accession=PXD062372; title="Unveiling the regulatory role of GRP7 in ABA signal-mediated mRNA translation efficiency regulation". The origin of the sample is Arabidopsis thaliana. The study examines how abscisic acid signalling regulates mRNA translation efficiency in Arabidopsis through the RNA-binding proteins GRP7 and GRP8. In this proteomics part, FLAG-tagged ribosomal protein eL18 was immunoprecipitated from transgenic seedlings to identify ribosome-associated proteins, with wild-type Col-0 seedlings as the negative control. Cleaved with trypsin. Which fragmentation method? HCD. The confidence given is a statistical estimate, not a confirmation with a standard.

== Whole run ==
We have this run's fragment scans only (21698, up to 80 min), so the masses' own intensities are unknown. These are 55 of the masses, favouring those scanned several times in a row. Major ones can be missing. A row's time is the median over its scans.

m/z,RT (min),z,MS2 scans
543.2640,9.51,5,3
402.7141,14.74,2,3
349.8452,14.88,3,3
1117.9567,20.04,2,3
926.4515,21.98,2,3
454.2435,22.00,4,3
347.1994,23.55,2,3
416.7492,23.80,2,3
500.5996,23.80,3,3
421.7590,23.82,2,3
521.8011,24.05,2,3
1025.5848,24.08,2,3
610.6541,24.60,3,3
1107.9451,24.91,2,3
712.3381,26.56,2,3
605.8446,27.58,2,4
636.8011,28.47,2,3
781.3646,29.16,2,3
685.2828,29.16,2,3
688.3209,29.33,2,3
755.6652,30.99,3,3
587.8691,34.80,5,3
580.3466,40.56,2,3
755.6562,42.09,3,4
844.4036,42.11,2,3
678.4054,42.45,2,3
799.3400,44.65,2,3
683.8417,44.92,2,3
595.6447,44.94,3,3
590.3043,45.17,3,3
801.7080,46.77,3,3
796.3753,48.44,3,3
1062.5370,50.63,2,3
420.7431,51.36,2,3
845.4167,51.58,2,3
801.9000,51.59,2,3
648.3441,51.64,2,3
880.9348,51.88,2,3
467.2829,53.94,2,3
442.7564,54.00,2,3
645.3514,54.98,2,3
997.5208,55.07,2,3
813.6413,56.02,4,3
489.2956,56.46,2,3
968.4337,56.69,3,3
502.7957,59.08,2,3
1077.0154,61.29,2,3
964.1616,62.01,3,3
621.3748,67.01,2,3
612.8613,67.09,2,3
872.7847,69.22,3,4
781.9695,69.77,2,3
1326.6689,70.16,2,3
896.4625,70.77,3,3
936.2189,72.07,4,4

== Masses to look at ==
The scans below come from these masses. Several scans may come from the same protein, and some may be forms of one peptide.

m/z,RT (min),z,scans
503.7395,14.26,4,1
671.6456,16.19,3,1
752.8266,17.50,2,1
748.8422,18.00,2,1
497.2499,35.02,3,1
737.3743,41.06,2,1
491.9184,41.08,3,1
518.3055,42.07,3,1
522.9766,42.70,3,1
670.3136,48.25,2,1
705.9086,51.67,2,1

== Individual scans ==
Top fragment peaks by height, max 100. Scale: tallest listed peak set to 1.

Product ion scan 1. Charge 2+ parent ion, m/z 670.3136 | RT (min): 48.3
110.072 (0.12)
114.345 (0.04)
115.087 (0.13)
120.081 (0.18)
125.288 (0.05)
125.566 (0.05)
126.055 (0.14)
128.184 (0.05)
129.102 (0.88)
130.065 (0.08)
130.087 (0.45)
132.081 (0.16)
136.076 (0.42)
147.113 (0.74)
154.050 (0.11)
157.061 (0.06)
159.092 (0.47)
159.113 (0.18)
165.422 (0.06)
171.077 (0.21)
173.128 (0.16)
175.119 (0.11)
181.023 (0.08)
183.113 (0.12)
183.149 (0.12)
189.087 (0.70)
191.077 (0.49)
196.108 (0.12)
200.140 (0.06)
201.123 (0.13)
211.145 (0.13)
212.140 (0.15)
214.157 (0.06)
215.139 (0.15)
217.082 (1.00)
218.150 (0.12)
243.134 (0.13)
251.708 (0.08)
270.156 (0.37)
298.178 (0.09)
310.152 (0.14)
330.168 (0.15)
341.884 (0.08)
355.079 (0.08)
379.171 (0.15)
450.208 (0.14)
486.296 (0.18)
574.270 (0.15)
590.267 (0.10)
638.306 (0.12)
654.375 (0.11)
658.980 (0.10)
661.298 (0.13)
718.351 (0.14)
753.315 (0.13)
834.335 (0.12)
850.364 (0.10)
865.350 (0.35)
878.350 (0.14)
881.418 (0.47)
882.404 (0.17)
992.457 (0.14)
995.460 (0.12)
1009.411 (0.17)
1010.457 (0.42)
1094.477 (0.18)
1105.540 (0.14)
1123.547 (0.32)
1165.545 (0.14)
Best hit: no confident match

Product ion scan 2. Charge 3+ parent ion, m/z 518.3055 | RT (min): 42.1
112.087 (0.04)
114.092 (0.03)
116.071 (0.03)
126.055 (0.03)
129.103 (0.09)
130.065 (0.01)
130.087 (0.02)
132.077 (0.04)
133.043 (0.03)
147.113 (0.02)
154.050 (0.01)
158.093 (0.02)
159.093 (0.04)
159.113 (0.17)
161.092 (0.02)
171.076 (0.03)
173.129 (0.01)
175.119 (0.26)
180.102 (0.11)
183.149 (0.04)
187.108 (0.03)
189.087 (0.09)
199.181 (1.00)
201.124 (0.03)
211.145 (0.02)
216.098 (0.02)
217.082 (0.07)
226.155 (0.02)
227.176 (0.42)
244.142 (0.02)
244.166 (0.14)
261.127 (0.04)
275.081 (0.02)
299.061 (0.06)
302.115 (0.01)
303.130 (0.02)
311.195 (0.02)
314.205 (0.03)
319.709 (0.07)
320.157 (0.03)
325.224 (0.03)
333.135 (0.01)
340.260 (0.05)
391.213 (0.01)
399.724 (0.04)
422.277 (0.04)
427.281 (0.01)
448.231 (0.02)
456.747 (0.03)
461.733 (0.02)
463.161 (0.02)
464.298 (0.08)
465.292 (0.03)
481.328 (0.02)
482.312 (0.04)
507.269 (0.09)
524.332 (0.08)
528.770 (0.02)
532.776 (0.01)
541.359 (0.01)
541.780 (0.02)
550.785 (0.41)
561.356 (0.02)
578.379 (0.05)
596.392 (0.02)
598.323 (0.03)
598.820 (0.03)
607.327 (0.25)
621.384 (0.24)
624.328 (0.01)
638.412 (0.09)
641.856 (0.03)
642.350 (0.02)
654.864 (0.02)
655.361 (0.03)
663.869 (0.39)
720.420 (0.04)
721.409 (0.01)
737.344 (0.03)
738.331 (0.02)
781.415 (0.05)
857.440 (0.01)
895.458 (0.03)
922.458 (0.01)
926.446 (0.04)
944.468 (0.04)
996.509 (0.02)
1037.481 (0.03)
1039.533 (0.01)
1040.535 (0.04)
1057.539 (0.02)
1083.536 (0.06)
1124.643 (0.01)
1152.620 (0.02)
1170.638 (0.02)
Best hit: LILISTNC(cam)PPLRR
Conf.: high, 99%
Source protein: Large ribosomal subunit protein eL30y (RPL30B, Q8VZ19)
Annotated peaks: [(112.09, "imm. R-NH3"), (133.04, "imm. C(cam)"), (158.09, "y1-NH3"), (161.09, "internal ST-CO"), (171.08, "internal ST-H2O"), (173.13, "internal IS-CO"), (175.12, "y1"), (183.15, "internal PL-CO"), (189.09, "internal ST"), (199.18, "a2"), (201.12, "internal IS"), (211.15, "internal PL"), (216.10, "internal TN"), (227.18, "b2"), (275.08, "internal NC(cam)"), (303.13, "internal STN"), (311.20, "y5-NH3²⁺"), (314.21, "internal LIS"), (319.71, "y5²⁺"), (340.26, "b3"), (391.21, "y6-NH3²⁺"), (399.72, "y6²⁺"), (427.28, "y3-NH3"), (448.23, "y7-NH3²⁺"), (456.75, "y7²⁺"), (463.16, "internal STNC(cam)"), (464.30, "internal PPLR"), (507.27, "y8²⁺"), (524.33, "y4-NH3"), (541.36, "y4"), (541.78, "y9-H2O²⁺"), (550.79, "y9²⁺"), (598.32, "y10-H2O²⁺"), (598.82, "y10-NH3²⁺"), (607.33, "y10²⁺"), (621.38, "y5-NH3"), (638.41, "y5"), (654.86, "y11-H2O²⁺"), (655.36, "y11-NH3²⁺"), (663.87, "y11²⁺"), (781.42, "y6-NH3"), (895.46, "y7-NH3"), (996.51, "y8-NH3"), (1083.54, "y9-NH3")]

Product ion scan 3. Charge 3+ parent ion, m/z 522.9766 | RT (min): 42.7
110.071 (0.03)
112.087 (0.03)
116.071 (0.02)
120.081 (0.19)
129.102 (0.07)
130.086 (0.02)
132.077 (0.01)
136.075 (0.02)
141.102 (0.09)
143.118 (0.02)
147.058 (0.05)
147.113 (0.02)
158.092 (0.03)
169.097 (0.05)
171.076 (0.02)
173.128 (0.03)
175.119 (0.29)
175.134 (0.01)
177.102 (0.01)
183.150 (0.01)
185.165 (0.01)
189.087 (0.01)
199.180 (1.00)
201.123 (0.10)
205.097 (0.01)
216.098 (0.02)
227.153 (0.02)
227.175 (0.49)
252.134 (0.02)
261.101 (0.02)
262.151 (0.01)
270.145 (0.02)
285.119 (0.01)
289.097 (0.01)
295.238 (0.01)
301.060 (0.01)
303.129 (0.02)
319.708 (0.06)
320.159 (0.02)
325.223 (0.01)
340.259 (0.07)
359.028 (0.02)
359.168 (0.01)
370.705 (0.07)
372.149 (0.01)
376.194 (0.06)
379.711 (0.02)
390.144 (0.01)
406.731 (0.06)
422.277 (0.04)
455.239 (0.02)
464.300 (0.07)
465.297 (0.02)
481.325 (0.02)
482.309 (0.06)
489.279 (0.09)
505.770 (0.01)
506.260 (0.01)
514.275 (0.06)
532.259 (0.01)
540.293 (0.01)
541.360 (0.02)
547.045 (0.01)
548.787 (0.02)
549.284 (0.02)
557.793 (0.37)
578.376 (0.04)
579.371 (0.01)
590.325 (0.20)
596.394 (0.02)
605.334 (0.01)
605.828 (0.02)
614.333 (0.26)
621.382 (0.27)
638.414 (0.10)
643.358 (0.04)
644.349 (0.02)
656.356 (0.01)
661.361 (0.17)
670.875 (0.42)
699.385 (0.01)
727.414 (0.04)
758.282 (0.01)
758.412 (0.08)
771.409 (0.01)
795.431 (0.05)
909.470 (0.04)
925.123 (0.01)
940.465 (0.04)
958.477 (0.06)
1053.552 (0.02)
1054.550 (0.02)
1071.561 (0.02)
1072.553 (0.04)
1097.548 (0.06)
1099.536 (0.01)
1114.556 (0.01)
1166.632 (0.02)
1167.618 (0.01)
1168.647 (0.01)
Against scan 2, this peptide measures about 14.01 Da heavier. Recurring here: scan 2's b2, b3, y1, y4, y5 and y5²⁺. Moved by the same mass, divided by the ion's charge: scan 2's y6²⁺ to 406.73, y8²⁺ to 514.28, y9²⁺ to 557.79, y10²⁺ to 614.33, y11²⁺ to 670.88.
Best hit: LILISTNC(pam)PPLRR
Conf.: fairly high, 90%
Source protein: Large ribosomal subunit protein eL30y (RPL30B, Q8VZ19)
Annotated peaks: [(112.09, "imm. R-NH3"), (158.09, "y1-NH3"), (171.08, "internal ST-H2O"), (173.13, "internal IS-CO"), (175.12, "y1"), (189.09, "internal ST"), (199.18, "a2"), (201.12, "internal IS"), (216.10, "internal TN"), (227.18, "b2"), (261.10, "internal NC(pam)-CO"), (285.12, "internal STN-H2O"), (289.10, "internal NC(pam)"), (303.13, "internal STN"), (319.71, "y5²⁺"), (340.26, "b3"), (390.14, "internal TNC(pam)"), (406.73, "y6²⁺"), (455.24, "y7-NH3²⁺"), (464.30, "internal PPLR"), (514.28, "y8²⁺"), (541.36, "y4"), (548.79, "y9-H2O²⁺"), (549.28, "y9-NH3²⁺"), (557.79, "y9²⁺"), (605.33, "y10-H2O²⁺"), (614.33, "y10²⁺"), (621.38, "y5-NH3"), (638.41, "y5"), (670.88, "y11²⁺"), (727.41, "y12²⁺"), (795.43, "y6-NH3"), (909.47, "y7-NH3"), (1097.55, "y9-NH3")]

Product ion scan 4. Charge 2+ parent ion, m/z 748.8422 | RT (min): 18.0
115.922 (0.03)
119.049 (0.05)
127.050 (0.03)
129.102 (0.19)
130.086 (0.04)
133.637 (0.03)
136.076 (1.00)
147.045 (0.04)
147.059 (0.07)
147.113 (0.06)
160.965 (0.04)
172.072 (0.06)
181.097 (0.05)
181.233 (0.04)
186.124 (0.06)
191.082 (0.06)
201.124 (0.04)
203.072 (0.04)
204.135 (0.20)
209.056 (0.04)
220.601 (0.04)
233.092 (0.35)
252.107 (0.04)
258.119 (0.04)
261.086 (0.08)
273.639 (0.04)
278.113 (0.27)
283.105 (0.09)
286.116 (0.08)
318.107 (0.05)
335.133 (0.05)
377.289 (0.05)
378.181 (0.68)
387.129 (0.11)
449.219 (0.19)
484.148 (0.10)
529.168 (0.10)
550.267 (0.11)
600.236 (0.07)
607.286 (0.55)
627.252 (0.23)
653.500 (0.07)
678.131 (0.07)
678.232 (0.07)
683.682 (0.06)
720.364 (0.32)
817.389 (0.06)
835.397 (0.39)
Best hit: YNGNNVDLGTAC(pam)GK
Conf.: fairly high, 90%
Source protein: Large ribosomal subunit protein eL30y (RPL30B, Q8VZ19) (or a close relative)
Annotated peaks: [(129.10, "y1-H2O"), (130.09, "y1-NH3"), (136.08, "imm. Y"), (147.11, "y1"), (172.07, "internal NG"), (186.12, "y2-H2O"), (204.14, "y2"), (261.09, "b2-NH3"), (278.11, "b2"), (286.12, "internal NGN"), (318.11, "b3-NH3"), (335.13, "b3"), (378.18, "y3"), (449.22, "y4"), (550.27, "y5"), (607.29, "y6"), (720.36, "y7"), (817.39, "y8-H2O"), (835.40, "y8")]

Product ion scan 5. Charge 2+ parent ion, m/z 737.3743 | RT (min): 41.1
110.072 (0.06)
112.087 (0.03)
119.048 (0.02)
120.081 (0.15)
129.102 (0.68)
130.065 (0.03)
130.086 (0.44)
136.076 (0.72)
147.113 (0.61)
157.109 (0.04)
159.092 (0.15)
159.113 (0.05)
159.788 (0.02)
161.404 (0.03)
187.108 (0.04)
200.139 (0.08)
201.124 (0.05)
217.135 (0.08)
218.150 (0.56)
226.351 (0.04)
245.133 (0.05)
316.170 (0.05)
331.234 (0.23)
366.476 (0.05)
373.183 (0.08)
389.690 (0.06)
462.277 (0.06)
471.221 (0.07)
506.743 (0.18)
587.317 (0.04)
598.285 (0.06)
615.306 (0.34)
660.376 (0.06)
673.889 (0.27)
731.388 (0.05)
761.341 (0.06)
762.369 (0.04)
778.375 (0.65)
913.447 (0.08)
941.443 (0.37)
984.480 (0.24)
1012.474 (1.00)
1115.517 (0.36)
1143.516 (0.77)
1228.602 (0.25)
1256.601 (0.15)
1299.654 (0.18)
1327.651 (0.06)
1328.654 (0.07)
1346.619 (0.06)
Best hit: RSEIEYYAMLAK
Conf.: high, 99%
Source protein: Large ribosomal subunit protein eL30y (RPL30B, Q8VZ19) (or a close relative)
Annotated peaks: [(112.09, "imm. R-NH3"), (129.10, "y1-H2O"), (130.09, "y1-NH3"), (136.08, "imm. Y"), (147.11, "y1"), (200.14, "y2-H2O"), (201.12, "y2-NH3"), (218.15, "y2"), (245.13, "internal ML"), (316.17, "internal AML"), (331.23, "y3"), (373.18, "b3"), (389.69, "b6²⁺"), (462.28, "y4"), (471.22, "b7²⁺"), (506.74, "b8²⁺"), (587.32, "a5"), (598.29, "b5-NH3"), (615.31, "b5"), (761.34, "b6-NH3"), (778.38, "b6"), (913.45, "a7"), (941.44, "b7"), (984.48, "a8"), (1012.47, "b8"), (1115.52, "a9"), (1143.52, "b9"), (1228.60, "a10"), (1256.60, "b10")]

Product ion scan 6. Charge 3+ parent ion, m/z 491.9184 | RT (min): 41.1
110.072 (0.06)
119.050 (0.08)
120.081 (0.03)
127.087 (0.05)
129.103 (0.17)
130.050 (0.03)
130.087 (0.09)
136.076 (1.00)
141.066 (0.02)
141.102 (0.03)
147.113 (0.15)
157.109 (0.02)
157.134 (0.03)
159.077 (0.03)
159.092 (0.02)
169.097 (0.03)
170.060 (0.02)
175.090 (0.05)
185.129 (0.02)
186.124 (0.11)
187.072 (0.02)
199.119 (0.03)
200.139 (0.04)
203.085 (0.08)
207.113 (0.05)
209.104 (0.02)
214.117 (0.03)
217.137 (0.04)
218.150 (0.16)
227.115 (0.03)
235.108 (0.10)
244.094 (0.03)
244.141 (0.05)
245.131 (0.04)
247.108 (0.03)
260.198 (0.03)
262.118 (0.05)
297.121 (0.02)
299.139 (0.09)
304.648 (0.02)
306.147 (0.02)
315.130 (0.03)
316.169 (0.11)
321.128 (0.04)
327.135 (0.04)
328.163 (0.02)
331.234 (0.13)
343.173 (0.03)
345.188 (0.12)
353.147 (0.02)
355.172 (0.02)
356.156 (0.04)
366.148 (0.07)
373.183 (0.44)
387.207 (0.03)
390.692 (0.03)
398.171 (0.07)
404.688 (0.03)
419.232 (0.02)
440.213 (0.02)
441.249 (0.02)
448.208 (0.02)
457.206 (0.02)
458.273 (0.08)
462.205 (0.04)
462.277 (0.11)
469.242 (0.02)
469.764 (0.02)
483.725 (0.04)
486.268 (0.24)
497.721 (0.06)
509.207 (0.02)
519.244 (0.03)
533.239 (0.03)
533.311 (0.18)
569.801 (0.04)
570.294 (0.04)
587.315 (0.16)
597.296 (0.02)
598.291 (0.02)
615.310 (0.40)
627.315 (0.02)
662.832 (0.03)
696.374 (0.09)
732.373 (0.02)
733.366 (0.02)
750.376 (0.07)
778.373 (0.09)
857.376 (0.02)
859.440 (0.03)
Same neutral mass as scan 5, at another charge and at about the same time. Shared peaks include that scan's b3, b5, b6, y1, y2, y3 and y4.
Best hit: RSEIEYYAMLAK
Conf.: high, 99%
Source protein: Large ribosomal subunit protein eL30y (RPL30B, Q8VZ19) (or a close relative)
Annotated peaks: [(129.10, "y1-H2O"), (130.09, "y1-NH3"), (136.08, "imm. Y"), (147.11, "y1"), (157.13, "internal LA-CO"), (175.09, "internal AM-CO"), (185.13, "internal LA"), (200.14, "y2-H2O"), (203.09, "internal AM"), (207.11, "internal YA-CO"), (217.14, "internal ML-CO"), (218.15, "y2"), (227.12, "b2-NH3"), (235.11, "internal YA"), (244.14, "b2"), (245.13, "internal ML"), (299.14, "internal YY-CO"), (316.17, "internal AML"), (327.14, "internal YY"), (331.23, "y3"), (345.19, "a3"), (355.17, "b3-H2O"), (356.16, "b3-NH3"), (366.15, "internal YAM"), (373.18, "b3"), (387.21, "internal AMLA"), (398.17, "internal YYA"), (458.27, "a4"), (462.28, "y4"), (469.24, "b4-NH3"), (486.27, "b4"), (533.31, "y5"), (587.32, "a5"), (597.30, "b5-H2O"), (615.31, "b5"), (696.37, "y6"), (750.38, "a6"), (778.37, "b6"), (859.44, "y7")]

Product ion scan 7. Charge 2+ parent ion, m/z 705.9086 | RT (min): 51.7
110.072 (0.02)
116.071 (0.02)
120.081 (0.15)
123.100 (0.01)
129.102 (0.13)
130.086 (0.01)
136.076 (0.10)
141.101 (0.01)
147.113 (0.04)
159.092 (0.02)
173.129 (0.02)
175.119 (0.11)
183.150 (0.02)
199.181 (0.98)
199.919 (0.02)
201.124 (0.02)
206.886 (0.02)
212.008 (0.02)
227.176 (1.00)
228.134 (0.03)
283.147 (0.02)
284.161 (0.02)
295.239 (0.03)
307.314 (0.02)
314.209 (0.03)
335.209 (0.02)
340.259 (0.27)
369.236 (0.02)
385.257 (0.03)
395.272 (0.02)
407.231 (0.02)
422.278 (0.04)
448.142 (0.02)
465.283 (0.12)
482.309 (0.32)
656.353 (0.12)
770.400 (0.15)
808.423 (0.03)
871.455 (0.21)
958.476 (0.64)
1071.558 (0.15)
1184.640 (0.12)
Compared with scan 3, this peptide measures about 156.11 Da lighter. Recurring here: that scan's b2, b3 and y1. Moved by the same mass: scan 3's y4 to 385.26 (y3 here), y5 to 482.31 (y4 here).
Best hit: LILISTNC(pam)PPLR
Conf.: fairly high, 90%
Source protein: Large ribosomal subunit protein eL30y (RPL30B, Q8VZ19)
Annotated peaks: [(173.13, "internal IS-CO"), (175.12, "y1"), (199.18, "a2"), (201.12, "internal IS"), (227.18, "b2"), (314.21, "internal LIS"), (340.26, "b3"), (385.26, "y3"), (465.28, "y4-NH3"), (482.31, "y4"), (656.35, "y5"), (770.40, "y6"), (871.46, "y7"), (958.48, "y8"), (1071.56, "y9"), (1184.64, "y10")]

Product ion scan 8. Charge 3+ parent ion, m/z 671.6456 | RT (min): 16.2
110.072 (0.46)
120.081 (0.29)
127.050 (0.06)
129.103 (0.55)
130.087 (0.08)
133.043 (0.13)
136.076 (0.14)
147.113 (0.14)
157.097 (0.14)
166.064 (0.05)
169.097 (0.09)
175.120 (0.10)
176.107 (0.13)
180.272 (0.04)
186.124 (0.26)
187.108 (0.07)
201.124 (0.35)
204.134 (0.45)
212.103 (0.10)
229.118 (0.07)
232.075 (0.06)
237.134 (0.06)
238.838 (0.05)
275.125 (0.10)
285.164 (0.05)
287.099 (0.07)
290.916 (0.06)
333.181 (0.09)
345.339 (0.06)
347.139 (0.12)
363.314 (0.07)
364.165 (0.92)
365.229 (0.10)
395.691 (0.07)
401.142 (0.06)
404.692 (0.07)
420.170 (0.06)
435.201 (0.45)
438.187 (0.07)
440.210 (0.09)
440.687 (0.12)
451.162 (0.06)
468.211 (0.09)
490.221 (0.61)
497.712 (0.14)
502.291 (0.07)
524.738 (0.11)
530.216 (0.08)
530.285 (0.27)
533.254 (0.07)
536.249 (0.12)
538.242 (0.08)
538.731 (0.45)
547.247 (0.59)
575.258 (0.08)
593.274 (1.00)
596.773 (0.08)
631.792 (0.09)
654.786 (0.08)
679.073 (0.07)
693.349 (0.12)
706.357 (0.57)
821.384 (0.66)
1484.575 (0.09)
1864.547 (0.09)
Best hit: VGVHHYN(deam)GNNVDLGTAC(cam)GK
Conf.: high, 98%
Source protein: Large ribosomal subunit protein eL30y (RPL30B, Q8VZ19)
Annotated peaks: [(110.07, "imm. H"), (129.10, "a2"), (130.09, "y1-NH3"), (133.04, "imm. C(cam)"), (136.08, "imm. Y"), (147.11, "y1"), (157.10, "b2"), (186.12, "y2-H2O"), (187.11, "y2-NH3"), (201.12, "internal DL-CO"), (204.13, "y2"), (229.12, "internal DL"), (232.08, "internal AC(cam)"), (237.13, "internal VH"), (275.13, "internal HH"), (287.10, "internal N(deam)GN"), (347.14, "y3-NH3"), (364.17, "y3"), (395.69, "b7-H2O²⁺"), (401.14, "internal N(deam)GNN"), (404.69, "b7²⁺"), (435.20, "y4"), (438.19, "internal HHY"), (490.22, "b9²⁺"), (502.29, "a5"), (530.29, "b5"), (536.25, "y5"), (538.24, "b10-H2O²⁺"), (538.73, "b10-NH3²⁺"), (547.25, "b10²⁺"), (575.26, "y6-H2O"), (593.27, "y6"), (596.77, "b11²⁺"), (693.35, "b6"), (706.36, "y7"), (821.38, "y8")]

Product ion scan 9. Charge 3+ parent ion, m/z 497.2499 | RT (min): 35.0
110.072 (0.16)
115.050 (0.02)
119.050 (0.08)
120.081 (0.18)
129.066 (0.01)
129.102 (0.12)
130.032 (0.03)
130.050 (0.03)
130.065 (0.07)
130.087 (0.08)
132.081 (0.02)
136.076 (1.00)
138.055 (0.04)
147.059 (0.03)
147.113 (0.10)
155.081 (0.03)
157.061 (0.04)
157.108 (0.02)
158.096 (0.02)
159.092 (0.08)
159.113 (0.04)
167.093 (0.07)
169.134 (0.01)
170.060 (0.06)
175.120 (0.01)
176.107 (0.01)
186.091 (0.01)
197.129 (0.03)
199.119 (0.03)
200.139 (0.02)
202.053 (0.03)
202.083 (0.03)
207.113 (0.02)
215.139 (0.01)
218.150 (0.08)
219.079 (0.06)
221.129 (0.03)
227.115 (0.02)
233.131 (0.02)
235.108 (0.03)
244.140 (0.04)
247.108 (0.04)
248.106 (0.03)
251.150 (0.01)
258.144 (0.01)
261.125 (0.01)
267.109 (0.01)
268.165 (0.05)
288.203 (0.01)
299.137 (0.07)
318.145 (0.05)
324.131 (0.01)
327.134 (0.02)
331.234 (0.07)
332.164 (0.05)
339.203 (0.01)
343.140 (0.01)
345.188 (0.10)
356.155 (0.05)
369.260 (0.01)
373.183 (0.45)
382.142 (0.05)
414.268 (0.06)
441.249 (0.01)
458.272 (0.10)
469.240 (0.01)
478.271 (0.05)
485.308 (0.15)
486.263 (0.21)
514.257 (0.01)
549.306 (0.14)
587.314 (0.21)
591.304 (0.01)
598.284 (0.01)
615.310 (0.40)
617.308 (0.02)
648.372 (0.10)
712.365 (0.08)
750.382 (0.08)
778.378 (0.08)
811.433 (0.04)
Compared with scan 5, this peptide measures about 15.99 Da heavier. Shared peaks include scan 5's b3, b5, b6, y1, y2 and y3. Shifted by that mass: scan 5's y4 to 478.27.
Best hit: RSEIEYYAM(ox)LAK
Conf.: high, 99%
Source protein: Large ribosomal subunit protein eL30y (RPL30B, Q8VZ19) (or a close relative)
Annotated peaks: [(129.10, "y1-H2O"), (130.09, "y1-NH3"), (136.08, "imm. Y"), (147.11, "y1"), (200.14, "y2-H2O"), (207.11, "internal YA-CO"), (218.15, "y2"), (219.08, "internal AM(ox)"), (227.12, "b2-NH3"), (233.13, "internal M(ox)L-CO"), (235.11, "internal YA"), (244.14, "b2"), (261.13, "internal M(ox)L"), (299.14, "internal YY-CO"), (327.13, "internal YY"), (331.23, "y3"), (332.16, "internal AM(ox)L"), (345.19, "a3"), (356.16, "b3-NH3"), (373.18, "b3"), (382.14, "internal YAM(ox)"), (414.27, "y4-CH4SO"), (458.27, "a4"), (469.24, "b4-NH3"), (478.27, "y4"), (485.31, "y5-CH4SO"), (486.26, "b4"), (549.31, "y5"), (587.31, "a5"), (598.28, "b5-NH3"), (615.31, "b5"), (648.37, "y6-CH4SO"), (712.37, "y6"), (750.38, "a6"), (778.38, "b6"), (811.43, "y7-CH4SO")]

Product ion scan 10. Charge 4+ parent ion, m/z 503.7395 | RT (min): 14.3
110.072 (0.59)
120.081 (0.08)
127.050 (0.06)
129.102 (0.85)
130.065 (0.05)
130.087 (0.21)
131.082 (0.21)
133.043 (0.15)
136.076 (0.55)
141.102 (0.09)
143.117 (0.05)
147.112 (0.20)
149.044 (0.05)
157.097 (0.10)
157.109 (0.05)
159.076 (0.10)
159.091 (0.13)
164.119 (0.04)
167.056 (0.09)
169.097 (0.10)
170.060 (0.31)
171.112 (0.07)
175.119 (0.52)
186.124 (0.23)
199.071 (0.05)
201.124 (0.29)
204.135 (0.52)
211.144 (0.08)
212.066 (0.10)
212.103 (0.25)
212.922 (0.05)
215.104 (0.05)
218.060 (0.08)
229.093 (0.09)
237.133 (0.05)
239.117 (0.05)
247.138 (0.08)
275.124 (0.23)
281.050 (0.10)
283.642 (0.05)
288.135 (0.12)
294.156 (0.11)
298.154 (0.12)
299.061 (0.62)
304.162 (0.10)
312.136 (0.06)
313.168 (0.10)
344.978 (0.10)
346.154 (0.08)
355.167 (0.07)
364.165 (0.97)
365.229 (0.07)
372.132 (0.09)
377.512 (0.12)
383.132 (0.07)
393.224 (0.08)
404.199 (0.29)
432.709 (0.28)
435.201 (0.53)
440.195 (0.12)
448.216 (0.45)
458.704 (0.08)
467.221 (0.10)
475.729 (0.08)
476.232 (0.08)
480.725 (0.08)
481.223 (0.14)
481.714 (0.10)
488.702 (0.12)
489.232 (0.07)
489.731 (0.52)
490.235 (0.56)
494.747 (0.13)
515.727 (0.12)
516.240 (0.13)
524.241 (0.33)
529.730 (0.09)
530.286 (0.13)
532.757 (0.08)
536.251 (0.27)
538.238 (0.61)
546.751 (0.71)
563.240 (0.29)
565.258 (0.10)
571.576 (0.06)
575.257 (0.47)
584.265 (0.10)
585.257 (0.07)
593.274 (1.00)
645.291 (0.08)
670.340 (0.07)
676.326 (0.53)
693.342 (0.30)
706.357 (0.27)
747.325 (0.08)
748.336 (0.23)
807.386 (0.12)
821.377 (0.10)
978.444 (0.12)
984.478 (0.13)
Against scan 8, the neutral mass is about 0.99 Da lighter. Recurring here: scan 8's y1, y2, y3, y4, y5, y6, y7 and y8. Shifted by that mass, divided by the ion's charge: that scan's b7²⁺ to 404.20, b9²⁺ to 489.73, b10²⁺ to 546.75.
Best hit: VGVHHYNGNNVDLGTAC(cam)GK
Conf.: high, 99%
Source protein: Large ribosomal subunit protein eL30y (RPL30B, Q8VZ19)
Annotated peaks: [(110.07, "imm. H"), (129.10, "a2"), (130.09, "y1-NH3"), (131.08, "internal GT-CO"), (133.04, "imm. C(cam)"), (136.08, "imm. Y"), (143.12, "internal LG-CO"), (147.11, "y1"), (157.10, "b2"), (159.08, "internal GT"), (171.11, "internal LG"), (186.12, "y2-H2O"), (204.14, "y2"), (215.10, "internal VD"), (218.06, "internal C(cam)G"), (229.09, "internal NN"), (237.13, "internal VH"), (275.12, "internal HH"), (288.14, "y6-H2O²⁺"), (294.16, "internal GVH"), (346.15, "y3-H2O"), (364.17, "y3"), (365.23, "a4"), (393.22, "b4"), (404.20, "b7²⁺"), (432.71, "b8²⁺"), (435.20, "y4"), (480.73, "b9-H2O²⁺"), (481.22, "b9-NH3²⁺"), (489.73, "b9²⁺"), (490.24, "b9²⁺+i"), (530.29, "b5"), (536.25, "y5"), (538.24, "b10-NH3²⁺"), (546.75, "b10²⁺"), (575.26, "y6-H2O"), (593.27, "y6"), (645.29, "b12-NH3²⁺"), (693.34, "b6"), (706.36, "y7"), (807.39, "b7"), (821.38, "y8"), (978.44, "b9")]

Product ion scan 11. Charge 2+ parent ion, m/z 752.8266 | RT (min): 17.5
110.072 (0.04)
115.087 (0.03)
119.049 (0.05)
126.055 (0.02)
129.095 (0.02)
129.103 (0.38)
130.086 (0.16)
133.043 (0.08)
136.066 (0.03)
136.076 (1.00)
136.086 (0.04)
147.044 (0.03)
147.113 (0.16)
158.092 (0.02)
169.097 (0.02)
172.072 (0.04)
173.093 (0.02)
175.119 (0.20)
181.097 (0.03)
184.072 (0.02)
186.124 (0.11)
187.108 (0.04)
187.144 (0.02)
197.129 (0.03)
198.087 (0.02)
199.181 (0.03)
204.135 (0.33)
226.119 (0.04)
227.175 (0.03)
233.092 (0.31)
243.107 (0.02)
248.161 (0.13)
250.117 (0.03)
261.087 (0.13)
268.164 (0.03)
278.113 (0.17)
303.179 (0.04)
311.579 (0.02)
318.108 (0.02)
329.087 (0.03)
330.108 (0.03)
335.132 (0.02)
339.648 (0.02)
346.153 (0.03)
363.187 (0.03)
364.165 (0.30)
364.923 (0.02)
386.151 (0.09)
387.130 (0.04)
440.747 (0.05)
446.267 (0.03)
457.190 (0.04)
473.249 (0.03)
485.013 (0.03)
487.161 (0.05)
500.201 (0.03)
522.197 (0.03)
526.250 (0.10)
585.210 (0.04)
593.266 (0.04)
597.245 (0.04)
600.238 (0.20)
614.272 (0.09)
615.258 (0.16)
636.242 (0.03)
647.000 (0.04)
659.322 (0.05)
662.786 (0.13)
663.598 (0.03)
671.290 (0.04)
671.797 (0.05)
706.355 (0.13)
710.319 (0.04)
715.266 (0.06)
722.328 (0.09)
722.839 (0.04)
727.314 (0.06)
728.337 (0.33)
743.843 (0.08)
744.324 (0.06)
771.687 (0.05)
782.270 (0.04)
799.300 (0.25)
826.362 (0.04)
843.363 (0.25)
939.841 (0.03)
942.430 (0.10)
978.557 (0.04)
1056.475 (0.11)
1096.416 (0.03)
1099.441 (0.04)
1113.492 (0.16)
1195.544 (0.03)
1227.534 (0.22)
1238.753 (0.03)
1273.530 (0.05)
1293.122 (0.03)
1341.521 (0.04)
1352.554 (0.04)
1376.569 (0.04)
Compared with scan 4, this peptide measures about 7.97 Da heavier. Recurring here: scan 4's b2, b3, y1 and y2. Shifted by that mass: that scan's y8 to 843.36.
Best hit: YNGNNVDLGTAC(cam)GK plus a sodium ion in place of a proton (+21.982 Da), site not determined
Conf.: fairly high, 90%
Source protein: Large ribosomal subunit protein eL30y (RPL30B, Q8VZ19) (or a close relative)
Annotated peaks: [(129.10, "y1-H2O"), (130.09, "y1-NH3"), (133.04, "imm. C(cam)"), (136.08, "imm. Y"), (147.11, "y1"), (172.07, "internal NG"), (173.09, "internal TA"), (186.12, "y2-H2O"), (187.11, "y2-NH3"), (204.14, "y2"), (250.12, "a2"), (261.09, "b2-NH3"), (278.11, "b2"), (318.11, "b3-NH3"), (335.13, "b3"), (346.15, "y3-H2O"), (364.17, "y3"), (593.27, "y6"), (614.27, "y12²⁺"), (662.79, "y13-NH3²⁺"), (671.29, "y13²⁺"), (671.80, "y13²⁺+i"), (706.36, "y7"), (782.27, "b7-NH3"), (799.30, "b7"), (843.36, "y8"), (942.43, "y9"), (1056.48, "y10"), (1227.53, "y12"), (1341.52, "b13-NH3")]

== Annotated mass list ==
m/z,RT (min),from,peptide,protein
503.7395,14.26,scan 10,VGVHHYNGNNVDLGTAC(cam)GK,RPL30B
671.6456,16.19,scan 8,VGVHHYN(deam)GNNVDLGTAC(cam)GK,RPL30B
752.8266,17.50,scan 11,YNGNNVDLGTAC(cam)GK + a sodium ion in place of a proton (+21.982 Da) (site open),RPL30B (or a close relative)
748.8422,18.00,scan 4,YNGNNVDLGTAC(pam)GK,RPL30B (or a close relative)
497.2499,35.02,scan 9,RSEIEYYAM(ox)LAK,RPL30B (or a close relative)
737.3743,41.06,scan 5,RSEIEYYAMLAK,RPL30B (or a close relative)
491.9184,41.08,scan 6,RSEIEYYAMLAK,RPL30B (or a close relative)
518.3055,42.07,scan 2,LILISTNC(cam)PPLRR,RPL30B
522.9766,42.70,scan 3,LILISTNC(pam)PPLRR,RPL30B
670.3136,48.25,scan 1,unknown,-
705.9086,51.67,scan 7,LILISTNC(pam)PPLR,RPL30B

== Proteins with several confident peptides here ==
- Scans 2, 3, 4, 5, 6, 7, 8, 9, 10 and 11: 5 peptides of Large ribosomal subunit protein eL30y (RPL30B, Q8VZ19). These scans cover residues 45-87 of its 112 residues. 2 of the peptides could also come from a close relative.